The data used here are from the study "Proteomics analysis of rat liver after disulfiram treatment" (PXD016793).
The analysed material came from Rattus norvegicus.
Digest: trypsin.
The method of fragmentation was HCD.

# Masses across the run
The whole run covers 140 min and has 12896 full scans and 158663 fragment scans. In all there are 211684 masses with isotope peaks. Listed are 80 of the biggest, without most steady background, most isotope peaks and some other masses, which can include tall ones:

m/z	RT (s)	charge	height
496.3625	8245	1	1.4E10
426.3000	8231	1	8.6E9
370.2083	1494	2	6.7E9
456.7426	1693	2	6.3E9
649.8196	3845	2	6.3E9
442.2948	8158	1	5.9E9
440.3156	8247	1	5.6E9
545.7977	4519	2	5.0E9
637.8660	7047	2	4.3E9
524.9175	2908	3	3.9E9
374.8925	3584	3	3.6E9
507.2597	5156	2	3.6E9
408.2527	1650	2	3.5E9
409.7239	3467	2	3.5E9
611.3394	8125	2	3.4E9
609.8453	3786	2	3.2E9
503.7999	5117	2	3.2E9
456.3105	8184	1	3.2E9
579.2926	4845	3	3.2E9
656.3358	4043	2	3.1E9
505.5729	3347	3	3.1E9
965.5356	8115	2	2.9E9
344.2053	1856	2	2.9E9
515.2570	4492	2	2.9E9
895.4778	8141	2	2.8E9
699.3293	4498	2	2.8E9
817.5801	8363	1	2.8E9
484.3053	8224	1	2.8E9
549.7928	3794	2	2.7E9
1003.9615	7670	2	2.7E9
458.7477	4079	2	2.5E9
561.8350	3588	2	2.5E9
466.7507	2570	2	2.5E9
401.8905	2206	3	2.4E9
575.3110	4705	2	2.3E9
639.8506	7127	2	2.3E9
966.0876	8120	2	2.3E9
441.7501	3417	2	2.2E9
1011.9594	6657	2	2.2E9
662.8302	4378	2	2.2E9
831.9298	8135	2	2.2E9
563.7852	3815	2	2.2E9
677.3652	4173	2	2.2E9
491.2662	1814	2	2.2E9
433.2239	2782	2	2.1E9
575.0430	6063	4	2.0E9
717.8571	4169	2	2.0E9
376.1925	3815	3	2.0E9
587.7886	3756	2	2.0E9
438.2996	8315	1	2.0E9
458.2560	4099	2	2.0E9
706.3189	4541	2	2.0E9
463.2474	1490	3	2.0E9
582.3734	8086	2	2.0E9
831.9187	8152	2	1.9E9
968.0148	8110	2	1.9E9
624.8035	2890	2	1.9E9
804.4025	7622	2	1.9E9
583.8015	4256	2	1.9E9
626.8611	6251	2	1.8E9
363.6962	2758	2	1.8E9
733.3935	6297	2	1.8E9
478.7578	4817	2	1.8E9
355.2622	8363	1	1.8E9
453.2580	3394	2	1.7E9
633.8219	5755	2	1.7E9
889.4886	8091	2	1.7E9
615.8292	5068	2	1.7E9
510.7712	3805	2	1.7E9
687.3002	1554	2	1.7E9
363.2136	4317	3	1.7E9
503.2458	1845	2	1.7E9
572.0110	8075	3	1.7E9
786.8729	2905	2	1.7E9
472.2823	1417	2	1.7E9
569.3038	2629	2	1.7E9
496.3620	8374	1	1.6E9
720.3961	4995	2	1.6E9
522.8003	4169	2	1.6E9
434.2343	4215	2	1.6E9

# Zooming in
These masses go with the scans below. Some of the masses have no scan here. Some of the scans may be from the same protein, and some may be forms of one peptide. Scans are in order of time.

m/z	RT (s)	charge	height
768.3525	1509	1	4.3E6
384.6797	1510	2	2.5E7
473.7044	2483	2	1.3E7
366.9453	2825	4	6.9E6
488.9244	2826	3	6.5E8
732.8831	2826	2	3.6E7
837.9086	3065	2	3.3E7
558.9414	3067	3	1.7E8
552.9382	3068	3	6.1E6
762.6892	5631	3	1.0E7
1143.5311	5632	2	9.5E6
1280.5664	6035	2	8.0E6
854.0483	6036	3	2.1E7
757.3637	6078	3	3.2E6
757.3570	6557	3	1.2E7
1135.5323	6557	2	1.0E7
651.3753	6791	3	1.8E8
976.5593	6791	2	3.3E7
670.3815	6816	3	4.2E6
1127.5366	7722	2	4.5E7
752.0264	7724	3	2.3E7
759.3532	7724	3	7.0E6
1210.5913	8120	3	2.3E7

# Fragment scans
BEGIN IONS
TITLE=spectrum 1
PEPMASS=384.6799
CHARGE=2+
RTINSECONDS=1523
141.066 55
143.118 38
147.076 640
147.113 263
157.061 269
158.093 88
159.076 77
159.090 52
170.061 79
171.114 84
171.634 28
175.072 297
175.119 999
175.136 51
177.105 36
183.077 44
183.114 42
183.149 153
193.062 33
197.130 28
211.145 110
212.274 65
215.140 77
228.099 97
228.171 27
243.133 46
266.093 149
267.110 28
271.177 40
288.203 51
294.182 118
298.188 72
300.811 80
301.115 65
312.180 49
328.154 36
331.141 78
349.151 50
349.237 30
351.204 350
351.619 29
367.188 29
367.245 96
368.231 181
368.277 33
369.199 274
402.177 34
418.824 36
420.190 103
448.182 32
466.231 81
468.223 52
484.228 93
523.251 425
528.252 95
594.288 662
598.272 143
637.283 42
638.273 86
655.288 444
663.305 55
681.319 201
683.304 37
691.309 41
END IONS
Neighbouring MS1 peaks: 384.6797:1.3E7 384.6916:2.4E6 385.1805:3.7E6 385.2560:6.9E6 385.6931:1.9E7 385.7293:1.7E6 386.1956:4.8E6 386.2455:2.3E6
Peptide call: SSAGDGFK 99%
Protein: Sterol carrier protein 2 (Scp2, P11915)
Ion assignments: 141.066 = internal SA-H2O; 147.076 = a2; 147.113 = y1; 157.061 = b2-H2O; 159.076 = internal SA; 175.072 = b2; 228.099 = b3-H2O; 294.182 = y2; 301.115 = internal AGDG; 351.204 = y3; 466.231 = y4; 523.251 = y5; 594.288 = y6; 663.305 = y7-H2O; 681.319 = y7

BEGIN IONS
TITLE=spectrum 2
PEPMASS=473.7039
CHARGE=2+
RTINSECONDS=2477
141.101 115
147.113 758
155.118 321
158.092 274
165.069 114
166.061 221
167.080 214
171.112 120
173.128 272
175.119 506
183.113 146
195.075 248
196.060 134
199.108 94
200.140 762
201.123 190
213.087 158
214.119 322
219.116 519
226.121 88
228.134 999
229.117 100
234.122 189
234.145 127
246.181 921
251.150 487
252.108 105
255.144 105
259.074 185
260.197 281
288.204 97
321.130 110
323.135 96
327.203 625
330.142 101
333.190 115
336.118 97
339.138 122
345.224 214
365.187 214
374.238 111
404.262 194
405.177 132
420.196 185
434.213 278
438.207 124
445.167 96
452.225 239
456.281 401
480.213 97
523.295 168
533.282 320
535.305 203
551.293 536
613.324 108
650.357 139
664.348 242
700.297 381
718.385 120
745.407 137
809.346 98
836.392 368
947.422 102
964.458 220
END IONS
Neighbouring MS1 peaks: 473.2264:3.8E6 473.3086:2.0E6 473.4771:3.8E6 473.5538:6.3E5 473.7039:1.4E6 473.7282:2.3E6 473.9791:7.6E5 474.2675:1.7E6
Peptide call: M[Oxidation]VGYDMSK 90%
Protein: Sterol carrier protein 2 (Scp2, P11915)
Ion assignments: 147.113 = y1; 183.113 = b2-CH4SO; 219.116 = a2; 234.145 = y2; 365.187 = y3; 480.213 = y4; 700.297 = y6

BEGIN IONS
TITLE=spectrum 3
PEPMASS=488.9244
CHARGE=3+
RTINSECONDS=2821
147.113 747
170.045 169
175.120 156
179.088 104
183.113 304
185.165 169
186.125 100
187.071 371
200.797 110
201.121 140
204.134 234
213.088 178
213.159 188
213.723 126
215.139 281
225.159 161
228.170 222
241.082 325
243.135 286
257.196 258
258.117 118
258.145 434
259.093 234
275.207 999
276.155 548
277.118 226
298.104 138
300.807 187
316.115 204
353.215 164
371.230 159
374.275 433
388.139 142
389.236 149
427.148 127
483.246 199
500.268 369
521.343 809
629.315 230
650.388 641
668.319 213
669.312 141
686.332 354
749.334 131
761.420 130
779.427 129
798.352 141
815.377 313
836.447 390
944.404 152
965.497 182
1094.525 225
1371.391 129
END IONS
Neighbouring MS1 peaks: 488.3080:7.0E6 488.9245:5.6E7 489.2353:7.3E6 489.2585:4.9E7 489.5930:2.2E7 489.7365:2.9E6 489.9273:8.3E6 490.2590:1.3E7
Peptide call: KLEEEGEEFVKK 99%
Protein: Sterol carrier protein 2 (Scp2, P11915)
Ion assignments: 147.113 = y1; 187.071 = internal EG; 215.139 = internal LE-CO; 225.159 = b2-NH3; 228.170 = internal VK; 241.082 = internal EE-H2O; 243.135 = internal LE; 257.196 = y2-H2O; 259.093 = internal EE; 275.207 = y2; 277.118 = internal EF; 298.104 = internal EEG-H2O; 316.115 = internal EEG; 353.215 = b3-H2O; 371.230 = b3; 374.275 = y3; 483.246 = y8++; 500.268 = b4; 521.343 = y4; 629.315 = b5; 650.388 = y5; 668.319 = b6-H2O; 669.312 = b6-NH3; 686.332 = b6; 761.420 = y6-H2O; 779.427 = y6; 798.352 = b7-NH3; 815.377 = b7; 836.447 = y7; 944.404 = b8; 965.497 = y8; 1094.525 = y9

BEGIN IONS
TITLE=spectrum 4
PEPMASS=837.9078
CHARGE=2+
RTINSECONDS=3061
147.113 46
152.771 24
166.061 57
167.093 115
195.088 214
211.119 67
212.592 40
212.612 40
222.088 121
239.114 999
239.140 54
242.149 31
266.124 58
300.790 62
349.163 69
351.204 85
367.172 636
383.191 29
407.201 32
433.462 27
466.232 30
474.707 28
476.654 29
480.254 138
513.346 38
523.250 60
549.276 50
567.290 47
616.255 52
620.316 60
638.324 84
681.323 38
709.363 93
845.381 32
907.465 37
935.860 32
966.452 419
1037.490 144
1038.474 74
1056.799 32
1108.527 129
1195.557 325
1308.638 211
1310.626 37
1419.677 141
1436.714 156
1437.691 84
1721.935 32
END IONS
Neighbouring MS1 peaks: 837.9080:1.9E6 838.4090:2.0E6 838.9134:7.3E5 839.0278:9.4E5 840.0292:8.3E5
Against scan 1, the neutral mass is about 906.46 Da heavier. Recurring here: that scan's y1, y3, y4, y5 and y7.
Peptide call: THQISAAPTSSAGDGFK 99%
Protein: Sterol carrier protein 2 (Scp2, P11915)
Ion assignments: 147.113 = y1; 211.119 = a2; 239.114 = b2; 242.149 = internal QI; 266.124 = internal HQ; 349.163 = b3-H2O; 351.204 = y3; 367.172 = b3; 466.232 = y4; 480.254 = b4; 523.250 = y5; 549.276 = b5-H2O; 567.290 = b5; 620.316 = b6-H2O; 638.324 = b6; 681.323 = y7; 709.363 = b7; 907.465 = b9; 966.452 = y10; 1037.490 = y11; 1108.527 = y12; 1195.557 = y13; 1308.638 = y14; 1419.677 = y15-NH3; 1436.714 = y15

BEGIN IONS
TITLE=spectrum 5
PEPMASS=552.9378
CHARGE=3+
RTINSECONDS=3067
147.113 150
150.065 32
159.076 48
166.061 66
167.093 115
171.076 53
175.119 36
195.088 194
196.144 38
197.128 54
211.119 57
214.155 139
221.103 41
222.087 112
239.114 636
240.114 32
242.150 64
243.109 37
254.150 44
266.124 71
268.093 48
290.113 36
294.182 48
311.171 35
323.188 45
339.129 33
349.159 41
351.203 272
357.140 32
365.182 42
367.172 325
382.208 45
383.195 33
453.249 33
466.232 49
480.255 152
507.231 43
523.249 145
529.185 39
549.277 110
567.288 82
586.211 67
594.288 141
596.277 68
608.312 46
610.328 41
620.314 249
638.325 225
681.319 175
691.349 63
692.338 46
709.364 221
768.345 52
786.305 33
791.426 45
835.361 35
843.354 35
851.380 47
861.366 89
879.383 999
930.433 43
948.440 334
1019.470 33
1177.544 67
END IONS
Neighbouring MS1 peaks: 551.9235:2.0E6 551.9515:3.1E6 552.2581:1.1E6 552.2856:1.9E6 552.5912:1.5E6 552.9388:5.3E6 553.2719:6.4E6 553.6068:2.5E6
Compared with scan 4, this peptide measures about 18.01 Da lighter. The peaks in common include that scan's b5, b6, b7, y1, y3, y4, y5 and y7. Shifted by that mass: scan 4's y10 to 948.440, y11 to 1019.470, y13 to 1177.544.
Peptide call: THQISAAPT[Dehydrated]SSAGDGFK 85%
Protein: Sterol carrier protein 2 (Scp2, P11915)
Ion assignments: 147.113 = y1; 159.076 = internal SA; 171.076 = internal T[Dehydrated]S; 211.119 = a2; 214.155 = internal QI-CO; 221.103 = b2-H2O; 239.114 = b2; 242.150 = internal QI; 266.124 = internal HQ; 294.182 = y2; 349.159 = b3-H2O; 351.203 = y3; 367.172 = b3; 466.232 = y4; 480.255 = b4; 523.249 = y5; 549.277 = b5-H2O; 567.288 = b5; 594.288 = y6; 610.328 = a6; 620.314 = b6-H2O; 638.325 = b6; 681.319 = y7; 691.349 = b7-H2O; 692.338 = b7-NH3; 709.364 = b7; 768.345 = y8; 851.380 = y9; 930.433 = y10-H2O; 948.440 = y10; 1019.470 = y11; 1177.544 = y13

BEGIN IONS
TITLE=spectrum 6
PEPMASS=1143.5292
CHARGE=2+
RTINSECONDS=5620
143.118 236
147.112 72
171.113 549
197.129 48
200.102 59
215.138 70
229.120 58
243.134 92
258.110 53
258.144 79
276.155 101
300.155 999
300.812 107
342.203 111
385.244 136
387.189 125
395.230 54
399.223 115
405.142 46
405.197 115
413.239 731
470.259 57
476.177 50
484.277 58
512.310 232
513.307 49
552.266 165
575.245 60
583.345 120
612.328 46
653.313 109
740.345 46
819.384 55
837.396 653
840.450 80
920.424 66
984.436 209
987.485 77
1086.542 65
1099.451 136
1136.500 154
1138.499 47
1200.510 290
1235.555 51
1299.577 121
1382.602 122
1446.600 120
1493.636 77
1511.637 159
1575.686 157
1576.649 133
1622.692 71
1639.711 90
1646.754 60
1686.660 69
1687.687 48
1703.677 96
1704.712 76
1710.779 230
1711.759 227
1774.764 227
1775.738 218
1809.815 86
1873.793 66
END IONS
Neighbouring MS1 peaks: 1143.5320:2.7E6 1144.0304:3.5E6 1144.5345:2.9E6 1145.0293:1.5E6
Peptide call: AVEIVAQEM[Oxidation]VTDM[Oxidation]PSTFEEK 99%
Protein: Sterol carrier protein 2 (Scp2, P11915)
Ion assignments: 143.118 = a2; 147.112 = y1; 171.113 = b2; 200.102 = internal AQ; 215.138 = internal EI-CO; 229.120 = internal VE; 243.134 = internal EI; 258.110 = internal QE; 258.144 = y2-H2O; 276.155 = y2; 300.155 = b3; 342.203 = internal VEI; 385.244 = a4; 387.189 = y3-H2O; 395.230 = b4-H2O; 405.142 = internal QEM[Oxidation]; 405.197 = y3; 413.239 = b4; 476.177 = internal AQEM[Oxidation]; 512.310 = b5; 552.266 = y4; 583.345 = b6; 653.313 = y5; 740.345 = y6; 819.384 = y7-H2O; 837.396 = y7; 840.450 = b8; 984.436 = y8; 987.485 = b9; 1086.542 = b10; 1099.451 = y9; 1200.510 = y10; 1299.577 = y11; 1446.600 = y12; 1639.711 = y14-CH4SO; 1774.764 = y15; 1809.815 = y16-CH4SO; 1873.793 = y16

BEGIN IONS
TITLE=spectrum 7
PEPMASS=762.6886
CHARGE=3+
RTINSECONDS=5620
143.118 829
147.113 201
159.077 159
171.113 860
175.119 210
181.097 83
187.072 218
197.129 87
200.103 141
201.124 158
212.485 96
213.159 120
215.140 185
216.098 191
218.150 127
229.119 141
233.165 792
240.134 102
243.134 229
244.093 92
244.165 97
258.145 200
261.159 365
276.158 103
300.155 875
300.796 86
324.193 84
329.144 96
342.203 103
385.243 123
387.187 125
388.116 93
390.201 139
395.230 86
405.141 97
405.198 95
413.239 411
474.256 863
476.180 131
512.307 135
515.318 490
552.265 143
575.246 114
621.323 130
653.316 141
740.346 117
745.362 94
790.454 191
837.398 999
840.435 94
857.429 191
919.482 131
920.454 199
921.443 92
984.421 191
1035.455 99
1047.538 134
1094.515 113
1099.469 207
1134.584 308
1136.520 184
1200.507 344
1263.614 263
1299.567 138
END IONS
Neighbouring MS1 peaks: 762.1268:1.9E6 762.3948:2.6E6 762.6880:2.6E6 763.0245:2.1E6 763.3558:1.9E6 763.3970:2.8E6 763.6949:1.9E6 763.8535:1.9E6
Same neutral mass as scan 6, at another charge and at about the same time. The peaks in common include scan 6's y3, y4, y5, y6, y7, y9, y10 and y11.
Peptide call: AVEIVAQEM[Oxidation]VTDM[Oxidation]PSTFEEK 99%
Protein: Sterol carrier protein 2 (Scp2, P11915)
Ion assignments: 143.118 = a2; 147.113 = y1; 171.113 = b2; 200.103 = internal AQ; 201.124 = internal VT; 213.159 = internal IV; 215.140 = internal EI-CO; 229.119 = internal VE; 243.134 = internal EI; 258.145 = y2-H2O; 276.158 = y2; 300.155 = b3; 324.193 = internal VEI-H2O; 329.144 = internal AQE; 342.203 = internal VEI; 385.243 = a4; 387.187 = y3-H2O; 395.230 = b4-H2O; 405.141 = internal QEM[Oxidation]; 405.198 = y3; 413.239 = b4; 476.180 = internal AQEM[Oxidation]; 512.307 = b5; 552.265 = y4; 653.316 = y5; 740.346 = y6; 837.398 = y7; 1099.469 = y9; 1200.507 = y10; 1299.567 = y11
Probably mixed in: FLESQEFQPSIAK, charge 2, m/z 762.39; its peaks: 218.150 = y2; 261.159 = b2; 390.201 = b3; 515.318 = y5; 919.482 = y8; 1134.584 = y10; 1263.614 = y11

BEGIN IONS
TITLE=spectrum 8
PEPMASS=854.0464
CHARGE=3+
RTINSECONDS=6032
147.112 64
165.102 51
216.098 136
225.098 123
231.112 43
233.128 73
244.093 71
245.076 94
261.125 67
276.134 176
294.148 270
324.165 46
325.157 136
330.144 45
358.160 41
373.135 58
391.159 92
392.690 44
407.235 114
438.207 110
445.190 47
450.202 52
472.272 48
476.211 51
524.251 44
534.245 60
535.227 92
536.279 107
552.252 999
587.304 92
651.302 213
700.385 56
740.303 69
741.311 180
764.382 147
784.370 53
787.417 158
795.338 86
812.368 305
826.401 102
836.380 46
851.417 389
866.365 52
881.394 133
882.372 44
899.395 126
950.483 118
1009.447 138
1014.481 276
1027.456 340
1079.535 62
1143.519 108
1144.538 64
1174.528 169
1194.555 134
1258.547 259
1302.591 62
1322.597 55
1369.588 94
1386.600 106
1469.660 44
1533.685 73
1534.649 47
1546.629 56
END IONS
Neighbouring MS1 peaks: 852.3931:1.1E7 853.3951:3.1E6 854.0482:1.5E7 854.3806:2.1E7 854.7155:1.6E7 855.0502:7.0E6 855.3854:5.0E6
Peptide call: HSVNNPYSQFQDEYSLDEIM[Oxidation]K 99%
Protein: Sterol carrier protein 2 (Scp2, P11915)
Ion assignments: 147.112 = y1; 216.098 = internal SQ; 225.098 = b2; 233.128 = internal PY-CO; 244.093 = internal QD; 245.076 = internal DE; 261.125 = internal PY; 276.134 = internal QF; 294.148 = y2; 324.165 = b3; 325.157 = b6++; 358.160 = internal LDE; 373.135 = internal QDE; 391.159 = internal FQD; 407.235 = y3; 438.207 = b4; 445.190 = internal SLDE; 450.202 = b8++; 476.211 = internal PYSQ; 534.245 = b5-H2O; 535.227 = b5-NH3; 536.279 = y4; 552.252 = b5; 587.304 = y5-CH4SO; 651.302 = y5; 700.385 = y6-CH4SO; 764.382 = y6; 784.370 = a7; 787.417 = y7-CH4SO; 795.338 = b7-NH3; 812.368 = b7; 851.417 = y7; 866.365 = y14-NH3++; 881.394 = b8-H2O; 882.372 = b8-NH3; 899.395 = b8; 950.483 = y8-CH4SO; 1009.447 = b9-H2O; 1014.481 = y8; 1027.456 = b9; 1143.519 = y9; 1174.528 = b10; 1194.555 = y10-CH4SO; 1258.547 = y10; 1302.591 = b11; 1369.588 = y11-NH3; 1386.600 = y11; 1533.685 = y12; 1546.629 = b13

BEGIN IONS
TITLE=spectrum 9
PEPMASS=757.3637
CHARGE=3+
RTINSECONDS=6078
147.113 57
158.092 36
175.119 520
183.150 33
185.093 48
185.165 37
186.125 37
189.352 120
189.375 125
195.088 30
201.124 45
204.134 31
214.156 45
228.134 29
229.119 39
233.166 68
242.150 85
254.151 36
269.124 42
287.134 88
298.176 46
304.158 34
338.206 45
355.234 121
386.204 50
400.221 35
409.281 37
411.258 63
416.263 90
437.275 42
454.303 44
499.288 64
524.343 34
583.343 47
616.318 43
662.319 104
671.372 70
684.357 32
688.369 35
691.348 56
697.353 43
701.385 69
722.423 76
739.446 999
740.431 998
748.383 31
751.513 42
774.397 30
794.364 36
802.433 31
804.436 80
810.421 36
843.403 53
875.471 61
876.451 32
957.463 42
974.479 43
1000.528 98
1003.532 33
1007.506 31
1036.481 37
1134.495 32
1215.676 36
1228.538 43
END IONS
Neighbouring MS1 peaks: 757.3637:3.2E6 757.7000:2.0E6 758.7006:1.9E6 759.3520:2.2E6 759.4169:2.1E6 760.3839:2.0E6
Peptide call: GHPLGATGLAQC[Carbamidomethyl]AELC[Carbamidomethyl]W[Dioxidation]QLR 40%
Protein: Sterol carrier protein 2 (Scp2, P11915), if the peptide is right
Ion assignments: 158.092 = y1-NH3; 175.119 = y1; 195.088 = b2; 416.263 = y3; 616.318 = b7-H2O; 691.348 = b8; 794.364 = y5; 804.436 = b9; 875.471 = b10; 1003.532 = b11; 1036.481 = y7

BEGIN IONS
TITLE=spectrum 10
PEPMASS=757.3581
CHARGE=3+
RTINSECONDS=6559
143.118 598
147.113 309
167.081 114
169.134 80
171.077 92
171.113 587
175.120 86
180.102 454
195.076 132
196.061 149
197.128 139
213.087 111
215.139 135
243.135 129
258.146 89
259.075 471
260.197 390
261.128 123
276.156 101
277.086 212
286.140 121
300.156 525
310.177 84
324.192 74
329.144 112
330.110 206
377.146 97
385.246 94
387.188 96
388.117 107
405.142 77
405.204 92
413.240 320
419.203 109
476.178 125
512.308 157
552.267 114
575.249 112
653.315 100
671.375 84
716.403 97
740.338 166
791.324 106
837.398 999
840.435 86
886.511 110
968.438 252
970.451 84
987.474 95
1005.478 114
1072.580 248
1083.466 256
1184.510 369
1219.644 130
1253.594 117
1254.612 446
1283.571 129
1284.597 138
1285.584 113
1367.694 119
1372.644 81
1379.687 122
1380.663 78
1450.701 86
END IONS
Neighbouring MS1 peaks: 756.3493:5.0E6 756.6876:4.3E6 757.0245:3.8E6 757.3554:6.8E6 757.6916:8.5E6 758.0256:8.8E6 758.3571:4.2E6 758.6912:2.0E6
Relative to scan 6, the neutral mass is about 15.99 Da lighter. The peaks in common include scan 6's b4, b5, b9, y1, y2, y4, y5 and y7. Moved by the same mass: scan 6's y8 to 968.438, y9 to 1083.466, y10 to 1184.510, y11 to 1283.571.
Peptide call: AVEIVAQEM[Oxidation]VTDMPSTFEEK 99%
Protein: Sterol carrier protein 2 (Scp2, P11915)
Ion assignments: 143.118 = a2; 147.113 = y1; 171.113 = b2; 215.139 = internal EI-CO; 243.135 = internal EI; 258.146 = y2-H2O; 259.075 = internal EM[Oxidation]-H2O; 276.156 = y2; 277.086 = internal EM[Oxidation]; 286.140 = internal PST; 300.156 = b3; 329.144 = internal AQE; 385.246 = a4; 387.188 = y3-H2O; 405.142 = internal QEM[Oxidation]; 413.240 = b4; 419.203 = y7++; 476.178 = internal AQEM[Oxidation]; 512.308 = b5; 552.267 = y4; 653.315 = y5; 837.398 = y7; 968.438 = y8; 970.451 = b9-NH3; 987.474 = b9; 1083.466 = y9; 1184.510 = y10; 1283.571 = y11

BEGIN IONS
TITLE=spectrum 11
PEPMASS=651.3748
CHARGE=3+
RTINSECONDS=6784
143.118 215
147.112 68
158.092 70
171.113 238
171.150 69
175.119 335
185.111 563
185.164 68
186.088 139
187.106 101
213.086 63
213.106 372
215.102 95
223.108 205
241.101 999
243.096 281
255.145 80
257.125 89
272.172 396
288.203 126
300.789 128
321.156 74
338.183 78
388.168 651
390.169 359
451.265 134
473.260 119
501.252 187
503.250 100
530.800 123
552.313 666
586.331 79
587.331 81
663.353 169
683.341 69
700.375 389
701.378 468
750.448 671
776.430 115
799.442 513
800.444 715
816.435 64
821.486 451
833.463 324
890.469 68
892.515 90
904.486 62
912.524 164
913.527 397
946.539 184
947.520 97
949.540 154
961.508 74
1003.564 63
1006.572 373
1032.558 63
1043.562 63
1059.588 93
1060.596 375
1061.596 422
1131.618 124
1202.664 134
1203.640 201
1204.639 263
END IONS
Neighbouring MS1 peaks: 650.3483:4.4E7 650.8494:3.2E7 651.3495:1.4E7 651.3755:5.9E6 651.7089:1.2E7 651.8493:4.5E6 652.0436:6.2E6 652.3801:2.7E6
Peptide call: VALQHNLGLGGAAVVTLYR 99%
Protein: Sterol carrier protein 2 (Scp2, P11915)
Ion assignments: 143.118 = a2; 158.092 = y1-NH3; 171.113 = b2; 175.119 = y1; 186.088 = internal GGA; 257.125 = internal GGAA; 321.156 = y2-NH3; 338.183 = y2; 451.265 = y3; 530.800 = b11++; 552.313 = y4; 663.353 = b6; 750.448 = y6; 776.430 = b7; 799.442 = b17-NH3++; 816.435 = b8-NH3; 821.486 = y7; 833.463 = b8; 892.515 = y8; 946.539 = b9; 949.540 = y9; 1003.564 = b10; 1006.572 = y10; 1043.562 = b11-NH3; 1060.596 = b11; 1061.596 = b11 M+1; 1131.618 = b12; 1202.664 = b13

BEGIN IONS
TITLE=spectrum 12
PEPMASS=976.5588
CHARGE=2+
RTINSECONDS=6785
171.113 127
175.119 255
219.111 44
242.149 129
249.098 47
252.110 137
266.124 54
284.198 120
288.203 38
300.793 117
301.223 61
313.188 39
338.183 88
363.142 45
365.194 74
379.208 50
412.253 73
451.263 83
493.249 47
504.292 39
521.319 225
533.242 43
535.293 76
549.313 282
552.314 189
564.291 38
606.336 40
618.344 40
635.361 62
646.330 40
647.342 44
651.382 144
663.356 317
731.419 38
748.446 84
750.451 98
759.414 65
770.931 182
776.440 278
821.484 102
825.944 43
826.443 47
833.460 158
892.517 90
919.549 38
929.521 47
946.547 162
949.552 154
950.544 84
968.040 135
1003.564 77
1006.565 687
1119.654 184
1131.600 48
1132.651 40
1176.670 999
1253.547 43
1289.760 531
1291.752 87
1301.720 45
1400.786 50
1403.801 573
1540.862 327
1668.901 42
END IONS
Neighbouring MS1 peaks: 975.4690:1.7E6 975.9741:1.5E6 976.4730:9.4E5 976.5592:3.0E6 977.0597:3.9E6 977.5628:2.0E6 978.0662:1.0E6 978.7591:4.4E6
Same neutral mass as scan 11, in a different charge state and at about the same time. Shared peaks include that scan's y2, y3, y4, y6, y7, y8, y9 and y10.
Peptide call: VALQHNLGLGGAAVVTLYR 99%
Protein: Sterol carrier protein 2 (Scp2, P11915)
Ion assignments: 171.113 = b2; 175.119 = y1; 242.149 = internal LQ; 252.110 = internal HN; 266.124 = internal QH; 284.198 = b3; 313.188 = internal ALQ; 338.183 = y2; 365.194 = internal HNL; 379.208 = internal LQH; 412.253 = b4; 451.263 = y3; 493.249 = internal LQHN; 521.319 = a5; 535.293 = y4-NH3; 549.313 = b5; 552.314 = y4; 635.361 = a6; 646.330 = b6-NH3; 651.382 = y5; 663.356 = b6; 748.446 = a7; 750.451 = y6; 759.414 = b7-NH3; 770.931 = y15++; 776.440 = b7; 821.484 = y7; 825.944 = y16-H2O++; 826.443 = y16-NH3++; 833.460 = b8; 892.517 = y8; 929.521 = b9-NH3; 946.547 = b9; 949.552 = y9; 968.040 = precursor-NH3++; 1003.564 = b10; 1006.565 = y10; 1119.654 = y11; 1176.670 = y12; 1289.760 = y13; 1301.720 = b14; 1400.786 = b15; 1403.801 = y14; 1540.862 = y15; 1668.901 = y16

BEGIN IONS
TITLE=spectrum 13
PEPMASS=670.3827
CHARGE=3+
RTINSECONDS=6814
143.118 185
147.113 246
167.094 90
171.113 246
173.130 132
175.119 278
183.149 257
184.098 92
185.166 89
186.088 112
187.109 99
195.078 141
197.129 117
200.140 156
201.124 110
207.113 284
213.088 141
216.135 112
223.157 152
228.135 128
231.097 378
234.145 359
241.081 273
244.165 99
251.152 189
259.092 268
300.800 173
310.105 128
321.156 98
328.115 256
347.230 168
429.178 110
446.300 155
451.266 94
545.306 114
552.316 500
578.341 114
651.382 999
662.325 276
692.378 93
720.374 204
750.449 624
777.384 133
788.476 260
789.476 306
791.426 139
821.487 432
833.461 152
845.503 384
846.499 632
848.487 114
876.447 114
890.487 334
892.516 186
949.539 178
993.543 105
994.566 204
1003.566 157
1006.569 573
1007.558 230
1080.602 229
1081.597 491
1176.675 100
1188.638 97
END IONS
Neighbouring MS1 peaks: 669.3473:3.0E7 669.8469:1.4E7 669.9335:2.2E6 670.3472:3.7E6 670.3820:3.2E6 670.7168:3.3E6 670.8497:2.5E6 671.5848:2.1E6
Compared with scan 12, the neutral mass is about 57.02 Da heavier. The peaks in common include that scan's y4, y5, y6, y7, y8, y9, y10 and y12. Shifted by that mass: scan 12's b6 to 720.374, b7 to 833.461, b8 to 890.487, b9 to 1003.566.
Peptide call: VALQH[Carbamidomethyl]NLGLGGAAVVTLYR 55% / [Carbamidomethyl]-VALQHNLGLGGAAVVTLYR 15%
Protein: Sterol carrier protein 2 (Scp2, P11915), if the peptide is right
Ion assignments, taking the likeliest candidate: 143.118 = a2; 171.113 = b2; 175.119 = y1; 186.088 = internal GGA; 228.135 = internal GLG; 321.156 = y2-NH3; 451.266 = y3; 552.316 = y4; 651.382 = y5; 692.378 = a6; 720.374 = b6; 750.449 = y6; 821.487 = y7; 833.461 = b7; 890.487 = b8; 892.516 = y8; 949.539 = y9; 1003.566 = b9; 1006.569 = y10; 1176.675 = y12; 1188.638 = b12

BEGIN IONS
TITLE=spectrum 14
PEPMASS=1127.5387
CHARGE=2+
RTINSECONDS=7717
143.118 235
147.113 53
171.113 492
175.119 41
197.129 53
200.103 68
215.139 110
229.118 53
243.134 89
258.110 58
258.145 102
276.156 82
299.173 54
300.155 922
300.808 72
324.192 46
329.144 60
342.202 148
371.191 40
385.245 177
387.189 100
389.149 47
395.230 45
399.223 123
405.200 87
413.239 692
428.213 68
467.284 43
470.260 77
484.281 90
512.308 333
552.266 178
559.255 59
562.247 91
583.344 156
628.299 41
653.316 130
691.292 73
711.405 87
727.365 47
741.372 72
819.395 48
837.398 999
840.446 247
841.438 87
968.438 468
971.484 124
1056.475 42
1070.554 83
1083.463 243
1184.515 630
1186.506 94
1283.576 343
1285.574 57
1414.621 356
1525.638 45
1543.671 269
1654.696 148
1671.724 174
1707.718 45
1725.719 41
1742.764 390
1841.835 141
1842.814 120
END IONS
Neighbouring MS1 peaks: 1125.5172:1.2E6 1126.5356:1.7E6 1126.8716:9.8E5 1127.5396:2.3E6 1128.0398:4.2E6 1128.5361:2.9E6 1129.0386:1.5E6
Relative to scan 10, the neutral mass is about 15.99 Da lighter. The peaks in common include scan 10's y2, y4, y5, y7, y8, y9, y10 and y11. Moved by the same mass: that scan's b9 to 971.484.
Peptide call: AVEIVAQEMVTDMPSTFEEK 99%
Protein: Sterol carrier protein 2 (Scp2, P11915)
Ion assignments: 143.118 = a2; 147.113 = y1; 171.113 = b2; 200.103 = internal AQ; 215.139 = internal EI-CO; 229.118 = internal VE; 243.134 = internal EI; 258.110 = internal QE; 258.145 = y2-H2O; 276.156 = y2; 299.173 = internal VAQ; 300.155 = b3; 324.192 = internal VEI-H2O; 329.144 = internal AQE; 342.202 = internal VEI; 385.245 = a4; 387.189 = y3-H2O; 389.149 = internal QEM; 395.230 = b4-H2O; 405.200 = y3; 413.239 = b4; 428.213 = internal VAQE; 512.308 = b5; 552.266 = y4; 562.247 = internal PSTFE; 583.344 = b6; 653.316 = y5; 691.292 = internal PSTFEE; 711.405 = b7; 819.395 = y7-H2O; 837.398 = y7; 840.446 = b8; 968.438 = y8; 971.484 = b9; 1070.554 = b10; 1083.463 = y9; 1184.515 = y10; 1283.576 = y11; 1414.621 = y12; 1543.671 = y13; 1654.696 = y14-NH3; 1671.724 = y14; 1725.719 = y15-NH3; 1742.764 = y15; 1841.835 = y16

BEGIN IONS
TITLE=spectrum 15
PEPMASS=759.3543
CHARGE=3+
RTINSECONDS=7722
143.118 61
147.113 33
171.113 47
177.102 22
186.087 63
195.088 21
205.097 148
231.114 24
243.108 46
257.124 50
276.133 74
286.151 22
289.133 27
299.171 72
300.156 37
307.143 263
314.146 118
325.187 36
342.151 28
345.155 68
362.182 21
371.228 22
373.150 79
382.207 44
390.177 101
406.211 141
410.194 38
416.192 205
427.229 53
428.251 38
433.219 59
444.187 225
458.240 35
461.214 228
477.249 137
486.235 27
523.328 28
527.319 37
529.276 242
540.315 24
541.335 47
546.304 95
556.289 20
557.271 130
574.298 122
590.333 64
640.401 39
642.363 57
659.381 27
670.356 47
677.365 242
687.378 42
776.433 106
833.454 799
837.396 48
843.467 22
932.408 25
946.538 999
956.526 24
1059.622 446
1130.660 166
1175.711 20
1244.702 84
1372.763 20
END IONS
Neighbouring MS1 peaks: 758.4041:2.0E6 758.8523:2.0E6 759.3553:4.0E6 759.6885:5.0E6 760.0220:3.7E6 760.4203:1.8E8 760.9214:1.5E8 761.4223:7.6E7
Peptide call: not identified

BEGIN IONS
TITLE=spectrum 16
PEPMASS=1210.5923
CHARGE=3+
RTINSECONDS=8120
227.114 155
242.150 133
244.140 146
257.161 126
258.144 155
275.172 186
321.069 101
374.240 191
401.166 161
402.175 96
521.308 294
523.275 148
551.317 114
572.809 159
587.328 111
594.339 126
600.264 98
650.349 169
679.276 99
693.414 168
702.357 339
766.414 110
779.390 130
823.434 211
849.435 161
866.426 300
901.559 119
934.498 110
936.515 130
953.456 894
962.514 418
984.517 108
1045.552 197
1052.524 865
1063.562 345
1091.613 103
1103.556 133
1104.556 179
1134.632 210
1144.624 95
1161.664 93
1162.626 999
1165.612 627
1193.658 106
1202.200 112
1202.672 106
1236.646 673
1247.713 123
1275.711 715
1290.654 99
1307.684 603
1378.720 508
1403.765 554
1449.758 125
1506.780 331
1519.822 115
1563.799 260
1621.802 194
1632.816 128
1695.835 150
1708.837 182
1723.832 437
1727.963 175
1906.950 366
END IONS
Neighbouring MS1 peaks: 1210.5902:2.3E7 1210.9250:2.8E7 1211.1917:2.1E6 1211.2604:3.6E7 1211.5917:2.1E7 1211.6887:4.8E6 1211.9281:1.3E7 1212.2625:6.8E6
Peptide call: SRPVFDFLTVLQC[Carbamidomethyl]C[Carbamidomethyl]PTSDGAAAAIVSSEEFVQK 99%
Protein: Sterol carrier protein 2 (Scp2, P11915)
Ion assignments: 227.114 = b2-NH3; 242.150 = internal LQ; 244.140 = b2; 257.161 = y2-H2O; 258.144 = y2-NH3; 275.172 = y2; 321.069 = internal C[Carbamidomethyl]C[Carbamidomethyl]; 374.240 = y3; 401.166 = internal PTSD; 521.308 = y4; 523.275 = b9-H2O++; 572.809 = b10-H2O++; 587.328 = b5; 650.349 = y5; 702.357 = b6; 779.390 = y6; 866.426 = y7; 953.456 = y8; 962.514 = b8; 1045.552 = b9-H2O; 1052.524 = y9; 1063.562 = b9; 1134.632 = a10; 1144.624 = b10-H2O; 1162.626 = b10; 1165.612 = y10; 1236.646 = y11; 1247.713 = a11; 1275.711 = b11; 1290.654 = y12-NH3; 1307.684 = y12; 1378.720 = y13; 1403.765 = b12; 1449.758 = y14; 1506.780 = y15; 1563.799 = b13; 1621.802 = y16; 1695.835 = a14; 1708.837 = y17; 1723.832 = b14; 1906.950 = y19

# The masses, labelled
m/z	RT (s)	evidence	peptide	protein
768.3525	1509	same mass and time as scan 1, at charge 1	SSAGDGFK	Scp2
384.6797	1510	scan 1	SSAGDGFK	Scp2
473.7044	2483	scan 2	M[Oxidation]VGYDMSK	Scp2
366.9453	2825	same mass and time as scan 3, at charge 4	KLEEEGEEFVKK	Scp2
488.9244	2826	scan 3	KLEEEGEEFVKK	Scp2
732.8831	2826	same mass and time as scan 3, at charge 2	KLEEEGEEFVKK	Scp2
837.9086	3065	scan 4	THQISAAPTSSAGDGFK	Scp2
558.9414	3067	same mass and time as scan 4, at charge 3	THQISAAPTSSAGDGFK	Scp2
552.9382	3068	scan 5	THQISAAPT[Dehydrated]SSAGDGFK	Scp2
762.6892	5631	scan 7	AVEIVAQEM[Oxidation]VTDM[Oxidation]PSTFEEK	Scp2
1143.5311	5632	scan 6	AVEIVAQEM[Oxidation]VTDM[Oxidation]PSTFEEK	Scp2
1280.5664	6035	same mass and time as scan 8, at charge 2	HSVNNPYSQFQDEYSLDEIM[Oxidation]K	Scp2
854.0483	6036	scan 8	HSVNNPYSQFQDEYSLDEIM[Oxidation]K	Scp2
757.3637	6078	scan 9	GHPLGATGLAQC[Carbamidomethyl]AELC[Carbamidomethyl]W[Dioxidation]QLR (only a guess)	Scp2, if the peptide is right
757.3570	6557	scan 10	AVEIVAQEM[Oxidation]VTDMPSTFEEK	Scp2
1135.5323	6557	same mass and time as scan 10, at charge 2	AVEIVAQEM[Oxidation]VTDMPSTFEEK	Scp2
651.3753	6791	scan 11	VALQHNLGLGGAAVVTLYR	Scp2
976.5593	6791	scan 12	VALQHNLGLGGAAVVTLYR	Scp2
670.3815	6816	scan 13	VALQH[Carbamidomethyl]NLGLGGAAVVTLYR (uncertain)	Scp2, if the peptide is right
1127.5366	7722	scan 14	AVEIVAQEMVTDMPSTFEEK	Scp2
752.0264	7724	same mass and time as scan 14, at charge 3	AVEIVAQEMVTDMPSTFEEK	Scp2
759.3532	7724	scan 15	no label	-
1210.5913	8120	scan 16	SRPVFDFLTVLQC[Carbamidomethyl]C[Carbamidomethyl]PTSDGAAAAIVSSEEFVQK	Scp2

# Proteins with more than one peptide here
- Scans 1, 2, 3, 4, 5, 6, 7, 8, 10, 11, 12, 14 and 16: 8 peptides of Sterol carrier protein 2 (Scp2, P11915). These scans cover residues 191-244, 251-270, 275-282, 386-404, 416-432 and 443-454 of its 547 residues. Scans 9 and 13 may belong here too.